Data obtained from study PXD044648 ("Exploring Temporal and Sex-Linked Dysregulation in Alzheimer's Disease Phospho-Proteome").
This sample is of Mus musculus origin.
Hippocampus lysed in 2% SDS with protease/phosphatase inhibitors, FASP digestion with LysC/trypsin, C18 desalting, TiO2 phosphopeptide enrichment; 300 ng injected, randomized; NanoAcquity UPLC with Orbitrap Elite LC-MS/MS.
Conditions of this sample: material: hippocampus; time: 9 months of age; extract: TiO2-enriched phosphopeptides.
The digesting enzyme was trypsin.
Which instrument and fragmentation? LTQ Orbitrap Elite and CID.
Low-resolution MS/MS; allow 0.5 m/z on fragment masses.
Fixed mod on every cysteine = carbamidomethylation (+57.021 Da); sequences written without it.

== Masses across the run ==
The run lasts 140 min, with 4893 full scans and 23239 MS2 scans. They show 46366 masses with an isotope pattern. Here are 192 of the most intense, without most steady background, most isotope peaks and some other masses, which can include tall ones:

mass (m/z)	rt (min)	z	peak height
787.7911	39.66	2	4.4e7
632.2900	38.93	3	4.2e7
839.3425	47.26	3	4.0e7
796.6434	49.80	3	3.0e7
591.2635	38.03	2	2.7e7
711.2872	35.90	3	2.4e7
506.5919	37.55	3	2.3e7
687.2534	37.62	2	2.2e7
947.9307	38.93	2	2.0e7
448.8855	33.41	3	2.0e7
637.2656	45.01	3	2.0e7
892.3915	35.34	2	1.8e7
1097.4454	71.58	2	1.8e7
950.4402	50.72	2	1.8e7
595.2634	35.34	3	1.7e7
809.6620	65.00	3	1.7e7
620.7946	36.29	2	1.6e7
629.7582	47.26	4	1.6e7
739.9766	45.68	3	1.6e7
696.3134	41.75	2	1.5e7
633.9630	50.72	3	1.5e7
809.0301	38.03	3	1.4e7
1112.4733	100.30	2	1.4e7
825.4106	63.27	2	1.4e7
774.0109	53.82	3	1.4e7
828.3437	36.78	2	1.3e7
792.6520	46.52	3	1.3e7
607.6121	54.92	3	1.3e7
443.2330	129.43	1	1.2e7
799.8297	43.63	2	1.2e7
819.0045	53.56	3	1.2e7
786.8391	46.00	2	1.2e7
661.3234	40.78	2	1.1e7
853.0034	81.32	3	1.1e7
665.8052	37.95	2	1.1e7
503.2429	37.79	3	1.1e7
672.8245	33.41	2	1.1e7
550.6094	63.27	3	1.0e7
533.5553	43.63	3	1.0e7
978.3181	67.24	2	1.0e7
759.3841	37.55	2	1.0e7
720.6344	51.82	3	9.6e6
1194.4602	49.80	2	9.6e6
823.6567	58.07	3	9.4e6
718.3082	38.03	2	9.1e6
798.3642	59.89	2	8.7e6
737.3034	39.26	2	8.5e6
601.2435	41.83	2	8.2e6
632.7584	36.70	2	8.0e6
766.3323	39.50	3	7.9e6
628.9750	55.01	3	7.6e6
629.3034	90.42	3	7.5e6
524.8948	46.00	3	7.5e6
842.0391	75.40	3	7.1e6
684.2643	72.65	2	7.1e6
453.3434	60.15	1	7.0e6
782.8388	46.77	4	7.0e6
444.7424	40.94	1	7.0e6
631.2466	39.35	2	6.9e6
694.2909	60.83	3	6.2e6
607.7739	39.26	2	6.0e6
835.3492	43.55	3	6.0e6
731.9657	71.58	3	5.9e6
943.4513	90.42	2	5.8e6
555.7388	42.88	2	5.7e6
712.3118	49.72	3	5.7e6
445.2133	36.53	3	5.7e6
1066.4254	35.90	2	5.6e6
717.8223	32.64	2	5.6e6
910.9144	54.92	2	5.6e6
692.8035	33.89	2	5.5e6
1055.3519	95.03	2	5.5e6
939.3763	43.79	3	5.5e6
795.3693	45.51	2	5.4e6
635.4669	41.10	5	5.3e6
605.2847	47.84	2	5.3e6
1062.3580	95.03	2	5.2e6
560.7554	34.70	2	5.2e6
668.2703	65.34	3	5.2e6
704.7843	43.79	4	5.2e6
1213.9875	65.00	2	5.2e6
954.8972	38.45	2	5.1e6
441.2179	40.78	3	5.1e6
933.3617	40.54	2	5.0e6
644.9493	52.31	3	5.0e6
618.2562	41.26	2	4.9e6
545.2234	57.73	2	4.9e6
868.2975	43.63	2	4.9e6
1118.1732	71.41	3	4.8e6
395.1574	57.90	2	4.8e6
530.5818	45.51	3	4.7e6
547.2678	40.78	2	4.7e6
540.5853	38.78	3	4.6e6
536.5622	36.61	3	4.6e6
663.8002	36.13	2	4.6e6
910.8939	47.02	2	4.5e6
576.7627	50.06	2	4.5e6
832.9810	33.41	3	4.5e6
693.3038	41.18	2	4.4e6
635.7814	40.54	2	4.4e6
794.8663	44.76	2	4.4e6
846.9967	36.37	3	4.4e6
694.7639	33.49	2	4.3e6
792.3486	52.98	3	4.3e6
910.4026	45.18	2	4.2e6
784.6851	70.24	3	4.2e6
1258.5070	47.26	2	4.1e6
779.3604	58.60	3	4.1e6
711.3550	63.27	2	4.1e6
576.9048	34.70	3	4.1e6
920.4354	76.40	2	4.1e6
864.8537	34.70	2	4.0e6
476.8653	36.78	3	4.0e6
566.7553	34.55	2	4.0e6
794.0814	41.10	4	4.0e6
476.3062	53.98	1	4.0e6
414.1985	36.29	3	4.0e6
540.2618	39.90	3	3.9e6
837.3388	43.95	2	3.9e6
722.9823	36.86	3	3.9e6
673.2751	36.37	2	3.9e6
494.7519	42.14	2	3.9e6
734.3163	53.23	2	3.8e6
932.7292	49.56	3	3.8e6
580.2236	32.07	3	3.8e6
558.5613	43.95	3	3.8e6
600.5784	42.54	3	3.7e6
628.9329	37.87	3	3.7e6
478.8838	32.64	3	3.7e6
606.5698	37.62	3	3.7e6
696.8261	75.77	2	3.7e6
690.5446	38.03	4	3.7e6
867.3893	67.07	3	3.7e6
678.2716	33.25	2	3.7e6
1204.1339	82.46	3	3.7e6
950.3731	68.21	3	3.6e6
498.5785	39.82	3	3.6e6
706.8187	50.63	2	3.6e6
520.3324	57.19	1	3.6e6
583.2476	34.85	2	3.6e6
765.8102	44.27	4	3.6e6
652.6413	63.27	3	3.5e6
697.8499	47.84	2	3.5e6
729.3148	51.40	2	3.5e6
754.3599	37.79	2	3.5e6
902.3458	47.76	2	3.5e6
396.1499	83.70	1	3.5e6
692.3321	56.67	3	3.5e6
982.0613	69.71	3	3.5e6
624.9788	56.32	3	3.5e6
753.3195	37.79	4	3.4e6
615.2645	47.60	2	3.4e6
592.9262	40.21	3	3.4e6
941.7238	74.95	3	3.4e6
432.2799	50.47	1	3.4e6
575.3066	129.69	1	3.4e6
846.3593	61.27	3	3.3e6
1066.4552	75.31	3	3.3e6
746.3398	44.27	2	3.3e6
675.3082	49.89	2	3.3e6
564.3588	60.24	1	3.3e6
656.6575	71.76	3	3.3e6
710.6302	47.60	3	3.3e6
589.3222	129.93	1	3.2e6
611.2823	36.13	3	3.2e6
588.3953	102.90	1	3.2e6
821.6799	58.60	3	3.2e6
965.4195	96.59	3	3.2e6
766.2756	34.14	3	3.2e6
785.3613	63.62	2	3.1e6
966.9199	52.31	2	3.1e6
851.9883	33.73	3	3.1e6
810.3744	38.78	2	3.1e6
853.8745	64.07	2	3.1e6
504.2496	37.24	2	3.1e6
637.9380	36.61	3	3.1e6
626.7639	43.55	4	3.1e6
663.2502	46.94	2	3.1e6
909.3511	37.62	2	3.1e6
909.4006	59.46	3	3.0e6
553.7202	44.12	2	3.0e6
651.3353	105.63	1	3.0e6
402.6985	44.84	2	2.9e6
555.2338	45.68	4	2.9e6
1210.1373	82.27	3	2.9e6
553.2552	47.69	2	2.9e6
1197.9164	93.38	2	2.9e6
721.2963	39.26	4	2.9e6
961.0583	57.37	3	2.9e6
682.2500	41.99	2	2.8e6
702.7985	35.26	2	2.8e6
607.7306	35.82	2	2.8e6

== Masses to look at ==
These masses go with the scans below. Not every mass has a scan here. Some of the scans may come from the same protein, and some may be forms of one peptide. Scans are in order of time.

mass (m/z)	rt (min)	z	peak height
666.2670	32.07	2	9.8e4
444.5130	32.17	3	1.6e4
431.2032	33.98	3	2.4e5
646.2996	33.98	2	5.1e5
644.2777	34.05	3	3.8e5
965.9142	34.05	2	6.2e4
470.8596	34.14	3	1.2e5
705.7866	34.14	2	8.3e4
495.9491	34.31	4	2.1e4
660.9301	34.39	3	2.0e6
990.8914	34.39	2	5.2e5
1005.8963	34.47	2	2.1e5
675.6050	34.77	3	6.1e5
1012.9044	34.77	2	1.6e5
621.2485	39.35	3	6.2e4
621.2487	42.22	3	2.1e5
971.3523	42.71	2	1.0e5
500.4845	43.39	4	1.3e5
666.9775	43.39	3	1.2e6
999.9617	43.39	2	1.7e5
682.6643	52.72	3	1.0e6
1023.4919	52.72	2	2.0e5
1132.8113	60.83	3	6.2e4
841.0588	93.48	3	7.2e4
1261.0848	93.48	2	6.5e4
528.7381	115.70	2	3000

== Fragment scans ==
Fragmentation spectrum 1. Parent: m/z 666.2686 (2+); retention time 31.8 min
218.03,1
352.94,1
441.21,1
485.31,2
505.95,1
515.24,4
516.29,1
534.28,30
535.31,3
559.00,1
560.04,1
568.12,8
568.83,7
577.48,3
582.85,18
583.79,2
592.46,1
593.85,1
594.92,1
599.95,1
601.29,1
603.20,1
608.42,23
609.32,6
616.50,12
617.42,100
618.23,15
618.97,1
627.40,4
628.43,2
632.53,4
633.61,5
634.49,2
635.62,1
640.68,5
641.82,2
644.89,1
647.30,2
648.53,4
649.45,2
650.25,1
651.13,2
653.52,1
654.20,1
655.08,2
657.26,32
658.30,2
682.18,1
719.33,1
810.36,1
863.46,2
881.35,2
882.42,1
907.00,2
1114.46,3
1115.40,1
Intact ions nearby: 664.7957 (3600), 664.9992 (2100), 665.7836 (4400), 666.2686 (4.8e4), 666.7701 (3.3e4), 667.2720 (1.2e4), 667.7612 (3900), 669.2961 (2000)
Fragment matches:
ion	m/z
y5	515.24
y5 M+1	516.29
y10++	534.28
y11++	582.85
prec-H3PO4++	617.42
prec-H2O++	657.26
b7-H3PO4	719.33
y8-H2O	863.46
b10	1114.46
b10 M+1	1115.40
Top hit: S[Phospho]PGEAKS[Phospho]PAEAK
Confidence: 0.90

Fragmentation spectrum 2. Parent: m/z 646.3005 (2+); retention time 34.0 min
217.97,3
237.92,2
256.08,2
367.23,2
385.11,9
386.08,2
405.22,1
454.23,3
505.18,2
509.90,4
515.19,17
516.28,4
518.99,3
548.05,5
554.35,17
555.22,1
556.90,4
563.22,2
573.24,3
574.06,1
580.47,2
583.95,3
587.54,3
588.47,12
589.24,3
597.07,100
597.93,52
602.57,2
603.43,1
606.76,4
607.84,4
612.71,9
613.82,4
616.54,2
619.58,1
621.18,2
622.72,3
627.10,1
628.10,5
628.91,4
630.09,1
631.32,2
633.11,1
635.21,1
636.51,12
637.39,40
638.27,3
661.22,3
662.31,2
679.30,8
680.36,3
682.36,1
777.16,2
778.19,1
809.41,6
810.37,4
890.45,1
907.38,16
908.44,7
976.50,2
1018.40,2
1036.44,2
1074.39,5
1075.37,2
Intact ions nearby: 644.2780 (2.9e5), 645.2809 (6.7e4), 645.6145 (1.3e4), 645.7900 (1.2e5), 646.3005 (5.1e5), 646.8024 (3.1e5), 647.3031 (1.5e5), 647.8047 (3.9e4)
Fragment matches:
ion	m/z
y2	217.97
b4	385.11
b4 M+1	386.08
y5	515.19
y5 M+1	516.28
y10++	554.35
prec-H3PO4++	597.07
prec-H2O++	637.39
b7-H3PO4	679.30
b7-H3PO4 M+1	680.36
y8-H3PO4	809.41
y8	907.38
y8 M+1	908.44
b10-H3PO4	976.50
y9	1036.44
b10	1074.39
b10 M+1	1075.37
Top hit: SPAEPKS[Phospho]PAEAK
Confidence: 0.99

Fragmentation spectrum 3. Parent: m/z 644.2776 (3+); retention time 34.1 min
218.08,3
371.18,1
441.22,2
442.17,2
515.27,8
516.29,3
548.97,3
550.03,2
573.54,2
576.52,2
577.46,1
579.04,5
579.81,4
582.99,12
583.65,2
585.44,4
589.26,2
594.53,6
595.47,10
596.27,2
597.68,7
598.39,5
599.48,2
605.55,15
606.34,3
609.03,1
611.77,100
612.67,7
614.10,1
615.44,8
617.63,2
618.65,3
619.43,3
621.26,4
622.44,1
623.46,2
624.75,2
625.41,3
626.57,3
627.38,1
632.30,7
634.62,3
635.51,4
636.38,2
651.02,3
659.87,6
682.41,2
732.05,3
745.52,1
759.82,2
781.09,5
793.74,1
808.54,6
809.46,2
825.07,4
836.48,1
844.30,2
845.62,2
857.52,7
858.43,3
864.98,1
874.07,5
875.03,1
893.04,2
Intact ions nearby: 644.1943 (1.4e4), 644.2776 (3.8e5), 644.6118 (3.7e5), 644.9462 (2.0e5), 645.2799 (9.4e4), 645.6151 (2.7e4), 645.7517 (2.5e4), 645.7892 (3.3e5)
Fragment matches:
ion	m/z
y2	218.08
b5	442.17
y5	515.27
y5 M+1	516.29
b12-H3PO4++	576.52
y16+++ or y17-H3PO4+++	582.99
prec-H3PO4+++	611.77
y17+++	615.44
b12++	625.41
y12-H3PO4++	632.30
b13-H3PO4++	659.87
b16-H3PO4++	808.54
y16-H3PO4++	825.07
b16++	857.52
Top hit: SPGEAKS[Phospho]PSEAKS[Phospho]PAEAK
Confidence: 0.90
Close rivals: SPGEAKSPS[Phospho]EAKS[Phospho]PAEAK, probability 0.05
The fragments leave the site open.

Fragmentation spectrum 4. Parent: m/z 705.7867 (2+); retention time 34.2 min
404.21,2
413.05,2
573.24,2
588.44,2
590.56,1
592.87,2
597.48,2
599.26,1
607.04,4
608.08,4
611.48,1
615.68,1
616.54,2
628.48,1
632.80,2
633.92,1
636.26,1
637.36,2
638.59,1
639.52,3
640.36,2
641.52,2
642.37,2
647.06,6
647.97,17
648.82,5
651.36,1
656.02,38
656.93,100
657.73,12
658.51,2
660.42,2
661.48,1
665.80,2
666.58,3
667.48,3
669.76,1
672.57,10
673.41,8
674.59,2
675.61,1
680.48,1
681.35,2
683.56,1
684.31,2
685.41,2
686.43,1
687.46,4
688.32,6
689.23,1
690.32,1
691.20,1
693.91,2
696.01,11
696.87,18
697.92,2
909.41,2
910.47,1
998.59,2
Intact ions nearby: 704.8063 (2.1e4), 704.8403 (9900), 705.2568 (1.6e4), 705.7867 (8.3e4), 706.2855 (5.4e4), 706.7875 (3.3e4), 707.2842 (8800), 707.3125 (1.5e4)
Fragment matches:
ion	m/z
prec-H3PO4++	656.93
prec-H2O++	696.87
b8-H3PO4	909.41
b8-H3PO4 M+1	910.47
Top hit: HCDSIARS[Phospho]PCK
Confidence: 0.90
Close rivals: HCDS[Phospho]IARSPCK, probability 0.05
The fragments leave the site open.

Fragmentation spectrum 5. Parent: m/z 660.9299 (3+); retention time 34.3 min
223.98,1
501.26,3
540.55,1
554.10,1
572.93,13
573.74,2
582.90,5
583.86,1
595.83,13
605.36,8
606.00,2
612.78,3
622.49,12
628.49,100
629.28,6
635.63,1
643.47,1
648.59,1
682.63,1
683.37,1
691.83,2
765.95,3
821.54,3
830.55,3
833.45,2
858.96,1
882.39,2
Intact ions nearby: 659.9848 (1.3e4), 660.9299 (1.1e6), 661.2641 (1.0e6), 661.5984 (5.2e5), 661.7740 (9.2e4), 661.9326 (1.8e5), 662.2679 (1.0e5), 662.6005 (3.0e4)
Fragment matches:
ion	m/z
y5	501.26
y16+++ or y17-H3PO4+++	572.93
y11++	582.90
y17+++	605.36
prec-H3PO4+++	628.49
y14++	765.95
y15-H2O++	821.54
y15++	830.55
b16++	882.39
Top hit: S[Phospho]PGEAKS[Phospho]PAEAKS[Phospho]PGEAK
Confidence: 0.85
Close rivals: something unlisted, probability 0.15

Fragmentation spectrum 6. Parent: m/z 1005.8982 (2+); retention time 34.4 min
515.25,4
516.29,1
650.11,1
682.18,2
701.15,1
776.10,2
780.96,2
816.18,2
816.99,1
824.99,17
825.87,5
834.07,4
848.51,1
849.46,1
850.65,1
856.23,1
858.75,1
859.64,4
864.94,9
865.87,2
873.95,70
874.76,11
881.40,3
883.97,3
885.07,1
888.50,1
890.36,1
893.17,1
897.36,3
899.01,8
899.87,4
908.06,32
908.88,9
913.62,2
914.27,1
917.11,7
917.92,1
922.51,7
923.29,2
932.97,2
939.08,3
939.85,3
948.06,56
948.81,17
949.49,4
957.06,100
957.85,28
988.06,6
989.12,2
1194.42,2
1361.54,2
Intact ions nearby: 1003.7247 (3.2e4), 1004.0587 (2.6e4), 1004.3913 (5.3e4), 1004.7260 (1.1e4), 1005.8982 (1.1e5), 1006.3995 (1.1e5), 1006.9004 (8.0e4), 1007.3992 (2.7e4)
Fragment matches: nothing assigned
Top hit: no reliable match

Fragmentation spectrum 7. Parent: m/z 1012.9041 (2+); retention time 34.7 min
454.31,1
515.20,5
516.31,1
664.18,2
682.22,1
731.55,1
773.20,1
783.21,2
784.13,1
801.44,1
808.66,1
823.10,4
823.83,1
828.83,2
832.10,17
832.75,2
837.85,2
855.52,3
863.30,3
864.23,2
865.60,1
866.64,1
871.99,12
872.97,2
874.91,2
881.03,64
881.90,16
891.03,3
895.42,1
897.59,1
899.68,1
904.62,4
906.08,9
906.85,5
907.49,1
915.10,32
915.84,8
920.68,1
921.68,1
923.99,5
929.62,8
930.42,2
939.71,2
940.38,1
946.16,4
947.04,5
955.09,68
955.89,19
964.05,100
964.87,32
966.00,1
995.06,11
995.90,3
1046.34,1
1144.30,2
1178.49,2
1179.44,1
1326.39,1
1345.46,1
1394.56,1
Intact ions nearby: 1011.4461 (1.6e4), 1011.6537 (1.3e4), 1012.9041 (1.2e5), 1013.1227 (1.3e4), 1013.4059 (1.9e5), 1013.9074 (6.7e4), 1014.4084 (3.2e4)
Fragment matches:
ion	m/z
y5	515.20
y5 M+1	516.31
y8-H3PO4	783.21
y8-H3PO4 M+1	784.13
y16-H3PO4++	832.10
b16-H3PO4++	855.52
y8-H2O	863.30
y16-H2O++	871.99
y16++	881.03
b17-H3PO4++	891.03
y17++	929.62
prec-H3PO4++	964.05
b10-H3PO4	1046.34
b10	1144.30
y11	1178.49
y11 M+1	1179.44
Top hit: S[Phospho]PSEAKS[Phospho]PAEAKS[Phospho]PAEAK
Confidence: 0.70
Close rivals: SPS[Phospho]EAKS[Phospho]PAEAKS[Phospho]PAEAK, probability 0.20
The fragments leave the site open.

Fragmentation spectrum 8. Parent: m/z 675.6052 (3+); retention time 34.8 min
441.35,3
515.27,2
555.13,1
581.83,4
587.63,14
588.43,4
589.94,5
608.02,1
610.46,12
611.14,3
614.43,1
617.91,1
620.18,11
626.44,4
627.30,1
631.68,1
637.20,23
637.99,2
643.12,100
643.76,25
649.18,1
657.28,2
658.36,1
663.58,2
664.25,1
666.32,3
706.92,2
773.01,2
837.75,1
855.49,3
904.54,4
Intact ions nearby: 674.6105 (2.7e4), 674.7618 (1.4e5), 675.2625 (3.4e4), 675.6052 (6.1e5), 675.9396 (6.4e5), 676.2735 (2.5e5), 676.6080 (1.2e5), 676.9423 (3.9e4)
Fragment matches:
ion	m/z
y8++	441.35
y5	515.27
y16+++ or y17-H3PO4+++	587.63
y11++	589.94
y17+++	620.18
prec-H3PO4+++	643.12
b16-H3PO4++	855.49
b16++	904.54
Top hit: S[Phospho]PSEAKS[Phospho]PAEAKS[Phospho]PAEAK
Confidence: 0.60
Close rivals: S[Phospho]PS[Phospho]EAKSPAEAKS[Phospho]PAEAK, probability 0.10; SPS[Phospho]EAKS[Phospho]PAEAKS[Phospho]PAEAK, probability 0.10; something unlisted, probability 0.20
The fragments leave the site open.

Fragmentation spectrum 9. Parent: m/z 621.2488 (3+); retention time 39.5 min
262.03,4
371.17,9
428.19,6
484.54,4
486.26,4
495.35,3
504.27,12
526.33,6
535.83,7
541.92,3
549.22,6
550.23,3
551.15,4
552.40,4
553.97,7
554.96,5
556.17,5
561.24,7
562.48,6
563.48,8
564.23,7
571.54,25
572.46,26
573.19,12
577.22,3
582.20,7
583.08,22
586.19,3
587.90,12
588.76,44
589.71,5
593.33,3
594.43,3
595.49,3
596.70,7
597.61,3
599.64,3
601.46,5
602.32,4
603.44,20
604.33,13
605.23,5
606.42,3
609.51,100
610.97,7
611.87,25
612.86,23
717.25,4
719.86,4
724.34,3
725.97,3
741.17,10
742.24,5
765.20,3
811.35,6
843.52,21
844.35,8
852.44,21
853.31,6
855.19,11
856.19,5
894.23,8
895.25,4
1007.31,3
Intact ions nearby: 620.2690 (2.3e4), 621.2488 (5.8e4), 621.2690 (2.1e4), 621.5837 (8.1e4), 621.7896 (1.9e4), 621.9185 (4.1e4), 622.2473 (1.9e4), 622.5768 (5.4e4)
Fragment matches:
ion	m/z
y6++	371.17
b10++	504.27
prec-H3PO4+++	588.76
y6	741.17
y6 M+1	742.24
y15-H2O++	843.52
y15++	852.44
y7	855.19
y7 M+1	856.19
b9	894.23
b9 M+1	895.25
b10	1007.31
Top hit: SASSDTSEELNSQDS[Phospho]PK
Confidence: 0.90
Close rivals: SASSDTSEELNS[Phospho]QDSPK, probability 0.05
The fragments leave the site open.

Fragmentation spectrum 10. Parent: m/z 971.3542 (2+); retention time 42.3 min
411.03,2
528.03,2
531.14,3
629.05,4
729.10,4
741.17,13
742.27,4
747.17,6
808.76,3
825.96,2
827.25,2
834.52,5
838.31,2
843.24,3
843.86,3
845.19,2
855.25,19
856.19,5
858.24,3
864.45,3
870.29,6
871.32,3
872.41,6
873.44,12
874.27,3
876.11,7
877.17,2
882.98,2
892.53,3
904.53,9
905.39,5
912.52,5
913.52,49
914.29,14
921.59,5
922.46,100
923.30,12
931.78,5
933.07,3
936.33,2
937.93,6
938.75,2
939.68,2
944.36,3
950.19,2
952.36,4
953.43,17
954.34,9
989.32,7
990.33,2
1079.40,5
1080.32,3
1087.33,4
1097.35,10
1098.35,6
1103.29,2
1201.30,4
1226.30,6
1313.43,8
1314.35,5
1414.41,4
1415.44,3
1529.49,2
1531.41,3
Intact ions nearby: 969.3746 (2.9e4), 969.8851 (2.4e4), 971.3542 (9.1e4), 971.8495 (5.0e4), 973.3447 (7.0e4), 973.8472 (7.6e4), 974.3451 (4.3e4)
Relative to scan 9, the neutral mass is about 79.97 Da heavier. Shared peaks include scan 9's y6 and y7. Shifted by that mass: that scan's b10 to 1087.33.
Fragment matches:
ion	m/z
y3	411.03
b5	528.03
b6-H3PO4	531.14
b6	629.05
y6	741.17
y6 M+1	742.27
b8-H3PO4	747.17
y14++	808.76
b8-H2O	827.25
y7-NH3	838.31
y15-H3PO4++	843.24
b8	845.19
y7	855.25
y7 M+1	856.19
y8-H3PO4	870.29
y8-H3PO4 M+1	871.32
b9-H3PO4	876.11
b9-H3PO4 M+1	877.17
prec-H3PO4++	922.46
b10-H3PO4	989.32
b10-H3PO4 M+1	990.33
y9-H2O	1079.40
b10	1087.33
y9	1097.35
y9 M+1	1098.35
b11-H3PO4	1103.29
b11	1201.30
y11	1313.43
y11 M+1	1314.35
y12	1414.41
y12 M+1	1415.44
y13	1529.49
b14	1531.41
Top hit: SAS[Phospho]SDTSEELNSQDS[Phospho]PK
Confidence: 0.75
Close rivals: SASS[Phospho]DTSEELNSQDS[Phospho]PK, probability 0.15; S[Phospho]ASSDTSEELNSQDS[Phospho]PK, probability 0.05
The fragments leave the site open.

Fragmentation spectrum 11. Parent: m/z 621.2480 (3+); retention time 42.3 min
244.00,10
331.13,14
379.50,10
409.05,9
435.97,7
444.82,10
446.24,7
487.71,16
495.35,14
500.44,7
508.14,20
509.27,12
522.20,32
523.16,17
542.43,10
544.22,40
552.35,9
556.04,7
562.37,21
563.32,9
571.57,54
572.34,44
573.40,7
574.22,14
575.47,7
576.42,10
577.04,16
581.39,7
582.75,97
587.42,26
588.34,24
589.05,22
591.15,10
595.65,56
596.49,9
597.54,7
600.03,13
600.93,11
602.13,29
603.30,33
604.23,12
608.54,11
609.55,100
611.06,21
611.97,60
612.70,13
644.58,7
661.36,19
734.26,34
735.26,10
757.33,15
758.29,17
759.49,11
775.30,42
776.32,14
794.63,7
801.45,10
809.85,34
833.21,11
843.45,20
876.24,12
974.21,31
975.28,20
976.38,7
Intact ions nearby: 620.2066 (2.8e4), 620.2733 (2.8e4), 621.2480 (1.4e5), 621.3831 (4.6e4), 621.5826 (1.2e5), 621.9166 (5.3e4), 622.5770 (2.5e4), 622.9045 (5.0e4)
Fragment matches:
ion	m/z
y2	244.00
y3	331.13
y8++	444.82
y4	446.24
b9++	487.71
b10-H3PO4++	495.35
y9-H2O++	500.44
b10++	544.22
b11-H3PO4++	552.35
y5	574.22
b12-H3PO4++	595.65
b6-H2O	611.06
b12++	644.58
y6	661.36
y7-H2O or b14-H2O++	757.33
y7-NH3	758.29
y7	775.30
y7 M+1	776.32
b15++	809.85
b9-H3PO4	876.24
b9	974.21
b9 M+1	975.28
Top hit: S[Phospho]ASSDTSEELNSQDSPK
Confidence: 0.40
Close rivals: SASS[Phospho]DTSEELNSQDSPK, probability 0.30; SAS[Phospho]SDTSEELNSQDSPK, probability 0.20; SASSDT[Phospho]SEELNSQDSPK, probability 0.05
The fragments leave the site open.

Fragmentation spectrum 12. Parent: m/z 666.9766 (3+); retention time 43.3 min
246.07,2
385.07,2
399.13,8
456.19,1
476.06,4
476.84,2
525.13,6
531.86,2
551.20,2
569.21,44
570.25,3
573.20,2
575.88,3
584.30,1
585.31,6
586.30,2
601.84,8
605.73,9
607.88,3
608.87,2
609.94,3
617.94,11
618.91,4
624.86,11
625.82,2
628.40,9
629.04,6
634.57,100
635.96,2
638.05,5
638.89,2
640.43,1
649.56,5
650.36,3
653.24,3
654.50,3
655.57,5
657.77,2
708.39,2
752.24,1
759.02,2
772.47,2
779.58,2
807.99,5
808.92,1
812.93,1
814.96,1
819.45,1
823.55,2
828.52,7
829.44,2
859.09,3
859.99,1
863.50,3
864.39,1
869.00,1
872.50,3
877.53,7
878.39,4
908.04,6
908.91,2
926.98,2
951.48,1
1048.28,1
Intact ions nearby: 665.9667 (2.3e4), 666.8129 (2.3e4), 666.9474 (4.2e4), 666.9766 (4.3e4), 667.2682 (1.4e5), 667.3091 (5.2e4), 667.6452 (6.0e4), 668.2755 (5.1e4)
Fragment matches:
ion	m/z
y2	246.07
y5	585.31
y5 M+1	586.30
y16+++	605.73
prec-H3PO4+++	634.57
b7-H3PO4	653.24
y6-H3PO4	654.50
y14-H3PO4++	759.02
y13++	772.47
y14++	807.99
b16-H3PO4++	828.52
y16-H3PO4++	859.09
y15++	872.50
b16++	877.53
b17++	926.98
Top hit: SPAEAKS[Phospho]PAEAKS[Phospho]PIEVK
Confidence: 0.99

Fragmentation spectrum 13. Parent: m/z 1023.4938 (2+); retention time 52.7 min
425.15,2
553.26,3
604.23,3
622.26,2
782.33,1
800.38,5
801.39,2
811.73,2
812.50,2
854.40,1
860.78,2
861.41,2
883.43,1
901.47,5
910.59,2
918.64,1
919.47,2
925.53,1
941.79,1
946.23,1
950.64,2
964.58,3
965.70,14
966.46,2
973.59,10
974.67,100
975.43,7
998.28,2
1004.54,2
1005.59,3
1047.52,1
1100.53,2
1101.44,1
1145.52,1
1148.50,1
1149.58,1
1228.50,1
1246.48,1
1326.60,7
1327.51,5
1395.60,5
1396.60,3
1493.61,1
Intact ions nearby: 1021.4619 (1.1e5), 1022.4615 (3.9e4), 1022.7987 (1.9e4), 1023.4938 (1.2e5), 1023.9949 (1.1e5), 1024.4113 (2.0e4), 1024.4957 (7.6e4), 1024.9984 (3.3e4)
Fragment matches:
ion	m/z
b4	425.15
b5	553.26
y5	604.23
b6-H3PO4	622.26
y8	901.47
b9-H3PO4	919.47
y17-H2O++	965.70
prec-H3PO4++	974.67
b10-H3PO4	1047.52
y10	1100.53
y10 M+1	1101.44
b10	1145.52
b11-H3PO4	1148.50
b11-H3PO4 M+1	1149.58
b11-H2O	1228.50
b11	1246.48
y13-H3PO4	1395.60
y13-H3PO4 M+1	1396.60
Top hit: PLDVKS[Phospho]PEAQTPVQEEAK
Confidence: 0.99

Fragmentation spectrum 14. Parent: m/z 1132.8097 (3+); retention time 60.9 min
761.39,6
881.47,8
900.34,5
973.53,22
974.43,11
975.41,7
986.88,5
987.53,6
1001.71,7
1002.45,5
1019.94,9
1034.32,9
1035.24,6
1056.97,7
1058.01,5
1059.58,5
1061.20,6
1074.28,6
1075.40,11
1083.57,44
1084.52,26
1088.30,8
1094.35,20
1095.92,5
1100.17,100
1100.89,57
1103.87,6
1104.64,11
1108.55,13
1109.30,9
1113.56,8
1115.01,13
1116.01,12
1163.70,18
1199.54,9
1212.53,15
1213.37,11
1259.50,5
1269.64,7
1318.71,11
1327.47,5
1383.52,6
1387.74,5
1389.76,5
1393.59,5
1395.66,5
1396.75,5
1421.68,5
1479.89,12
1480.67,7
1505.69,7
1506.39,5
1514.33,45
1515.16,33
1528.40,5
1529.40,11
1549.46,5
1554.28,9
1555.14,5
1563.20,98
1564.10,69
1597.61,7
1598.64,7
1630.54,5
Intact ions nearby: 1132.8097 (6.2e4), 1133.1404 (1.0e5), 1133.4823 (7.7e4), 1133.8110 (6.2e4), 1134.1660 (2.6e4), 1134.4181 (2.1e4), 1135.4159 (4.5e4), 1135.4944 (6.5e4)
Fragment matches:
ion	m/z
b7	761.39
y7	881.47
y14++	900.34
b9	973.53
b9 M+1	974.43
prec-H3PO4+++	1100.17
y19-H3PO4++	1115.01
y20-H3PO4++ or y19++	1163.70
b11	1199.54
y20++	1212.53
y22-H3PO4++	1269.64
y22++	1318.71
b13	1395.66
b13 M+1	1396.75
y26-H3PO4++ or y25++	1479.89
b26++	1505.69
b27-H3PO4++	1514.33
b27-H2O++	1554.28
b27++	1563.20
Top hit: VQIPVSHPDPEPVSDNEDDS[Phospho]YDEEVHDPR
Confidence: 0.60
Close rivals: VQIPVSHPDPEPVSDNEDDSY[Phospho]DEEVHDPR, probability 0.25
The fragments leave the site open.

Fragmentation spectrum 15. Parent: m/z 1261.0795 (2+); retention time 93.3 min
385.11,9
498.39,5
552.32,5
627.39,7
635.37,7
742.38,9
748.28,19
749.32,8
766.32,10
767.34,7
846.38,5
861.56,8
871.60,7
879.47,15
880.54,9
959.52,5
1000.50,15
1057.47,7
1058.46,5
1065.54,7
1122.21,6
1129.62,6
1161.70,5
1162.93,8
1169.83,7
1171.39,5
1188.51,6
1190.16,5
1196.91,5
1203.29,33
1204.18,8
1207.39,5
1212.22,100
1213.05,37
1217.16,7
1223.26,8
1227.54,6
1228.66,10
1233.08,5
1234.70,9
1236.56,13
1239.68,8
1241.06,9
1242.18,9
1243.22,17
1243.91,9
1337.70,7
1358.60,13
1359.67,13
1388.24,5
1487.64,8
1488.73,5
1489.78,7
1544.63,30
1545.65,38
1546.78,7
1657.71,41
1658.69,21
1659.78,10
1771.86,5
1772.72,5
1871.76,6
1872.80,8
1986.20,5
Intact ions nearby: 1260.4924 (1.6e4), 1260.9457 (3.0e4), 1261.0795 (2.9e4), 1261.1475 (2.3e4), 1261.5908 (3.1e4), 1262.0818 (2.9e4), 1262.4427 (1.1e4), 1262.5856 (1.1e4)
Fragment matches:
ion	m/z
y3	385.11
y4	498.39
b5-H3PO4	552.32
y5	627.39
y6	742.38
b7-H3PO4	766.32
b7-H2O	846.38
b8-H3PO4	879.47
b8-H3PO4 M+1	880.54
b8-H2O	959.52
y8	1000.50
y18++	1057.47
b10-H3PO4	1065.54
y19++	1122.21
y9	1129.62
y20-H2O++	1161.70
prec-H3PO4++	1212.22
a11	1236.56
y11	1358.60
y11 M+1	1359.67
y12	1487.64
y12 M+1	1488.73
y13	1544.63
y14	1657.71
y14 M+1	1658.69
y16	1871.76
y16 M+1	1872.80
Top hit: T[Phospho]PEELTILGETQEEEDEILPR
Confidence: 0.98

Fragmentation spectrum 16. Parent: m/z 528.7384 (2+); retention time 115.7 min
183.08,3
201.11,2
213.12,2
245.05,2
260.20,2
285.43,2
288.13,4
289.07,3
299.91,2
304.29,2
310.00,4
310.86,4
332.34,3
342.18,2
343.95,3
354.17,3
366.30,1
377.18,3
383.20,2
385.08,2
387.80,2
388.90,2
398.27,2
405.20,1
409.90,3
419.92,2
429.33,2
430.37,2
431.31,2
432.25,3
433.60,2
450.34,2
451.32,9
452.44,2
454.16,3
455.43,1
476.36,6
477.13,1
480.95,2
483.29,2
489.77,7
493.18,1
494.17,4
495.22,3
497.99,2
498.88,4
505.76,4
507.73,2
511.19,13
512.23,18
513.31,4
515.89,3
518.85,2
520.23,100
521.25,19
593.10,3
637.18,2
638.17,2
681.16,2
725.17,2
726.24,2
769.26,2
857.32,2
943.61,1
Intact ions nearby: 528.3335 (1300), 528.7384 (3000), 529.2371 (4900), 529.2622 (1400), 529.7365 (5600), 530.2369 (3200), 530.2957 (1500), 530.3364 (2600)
Fragment matches: nothing assigned
Top hit: none found

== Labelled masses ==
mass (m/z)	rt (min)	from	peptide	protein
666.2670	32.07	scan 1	S[Phospho]PGEAKS[Phospho]PAEAK	Nefh
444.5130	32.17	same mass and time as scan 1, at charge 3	S[Phospho]PGEAKS[Phospho]PAEAK	Nefh
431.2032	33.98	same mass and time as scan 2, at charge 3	SPAEPKS[Phospho]PAEAK	Nefh
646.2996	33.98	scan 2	SPAEPKS[Phospho]PAEAK	Nefh
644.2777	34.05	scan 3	SPGEAKS[Phospho]PSEAKS[Phospho]PAEAK (site uncertain)	Nefh
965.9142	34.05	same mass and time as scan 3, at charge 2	SPGEAKS[Phospho]PSEAKS[Phospho]PAEAK (site uncertain)	Nefh
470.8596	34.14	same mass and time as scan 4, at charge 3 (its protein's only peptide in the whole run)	HCDSIARS[Phospho]PCK (site uncertain)	Srsf12 (rests on one peptide)
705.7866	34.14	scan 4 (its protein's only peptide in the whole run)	HCDSIARS[Phospho]PCK (site uncertain)	Srsf12 (rests on one peptide)
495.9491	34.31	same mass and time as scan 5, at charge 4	S[Phospho]PGEAKS[Phospho]PAEAKS[Phospho]PGEAK	Nefh
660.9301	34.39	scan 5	S[Phospho]PGEAKS[Phospho]PAEAKS[Phospho]PGEAK	Nefh
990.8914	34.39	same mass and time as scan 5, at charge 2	S[Phospho]PGEAKS[Phospho]PAEAKS[Phospho]PGEAK	Nefh
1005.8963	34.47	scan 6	no label	-
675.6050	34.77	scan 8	S[Phospho]PSEAKS[Phospho]PAEAKS[Phospho]PAEAK (site uncertain)	Nefh
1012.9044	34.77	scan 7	S[Phospho]PSEAKS[Phospho]PAEAKS[Phospho]PAEAK (site uncertain)	Nefh
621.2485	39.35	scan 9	SASSDTSEELNSQDS[Phospho]PK (site uncertain)	Nherf1
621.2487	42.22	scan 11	S[Phospho]ASSDTSEELNSQDSPK (site uncertain)	Nherf1
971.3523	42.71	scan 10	SAS[Phospho]SDTSEELNSQDS[Phospho]PK (site uncertain)	Nherf1
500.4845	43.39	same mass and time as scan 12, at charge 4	SPAEAKS[Phospho]PAEAKS[Phospho]PIEVK	Nefh
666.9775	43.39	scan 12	SPAEAKS[Phospho]PAEAKS[Phospho]PIEVK	Nefh
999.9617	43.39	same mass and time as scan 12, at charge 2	SPAEAKS[Phospho]PAEAKS[Phospho]PIEVK	Nefh
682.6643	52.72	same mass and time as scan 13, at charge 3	PLDVKS[Phospho]PEAQTPVQEEAK	Nefh
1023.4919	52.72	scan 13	PLDVKS[Phospho]PEAQTPVQEEAK	Nefh
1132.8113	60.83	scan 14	VQIPVSHPDPEPVSDNEDDS[Phospho]YDEEVHDPR (site uncertain)	Tjp1
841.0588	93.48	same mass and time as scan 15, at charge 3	T[Phospho]PEELTILGETQEEEDEILPR	Clcn6
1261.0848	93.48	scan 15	T[Phospho]PEELTILGETQEEEDEILPR	Clcn6
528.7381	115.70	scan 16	no label	-

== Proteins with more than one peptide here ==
- Scans 1, 2, 3, 5, 7, 8, 12 and 13: 7 peptides of Neurofilament heavy polypeptide (Nefh, P19246). These scans cover residues 529-546, 565-576, 589-612, 751-768 and 829-846 of its 1090 residues.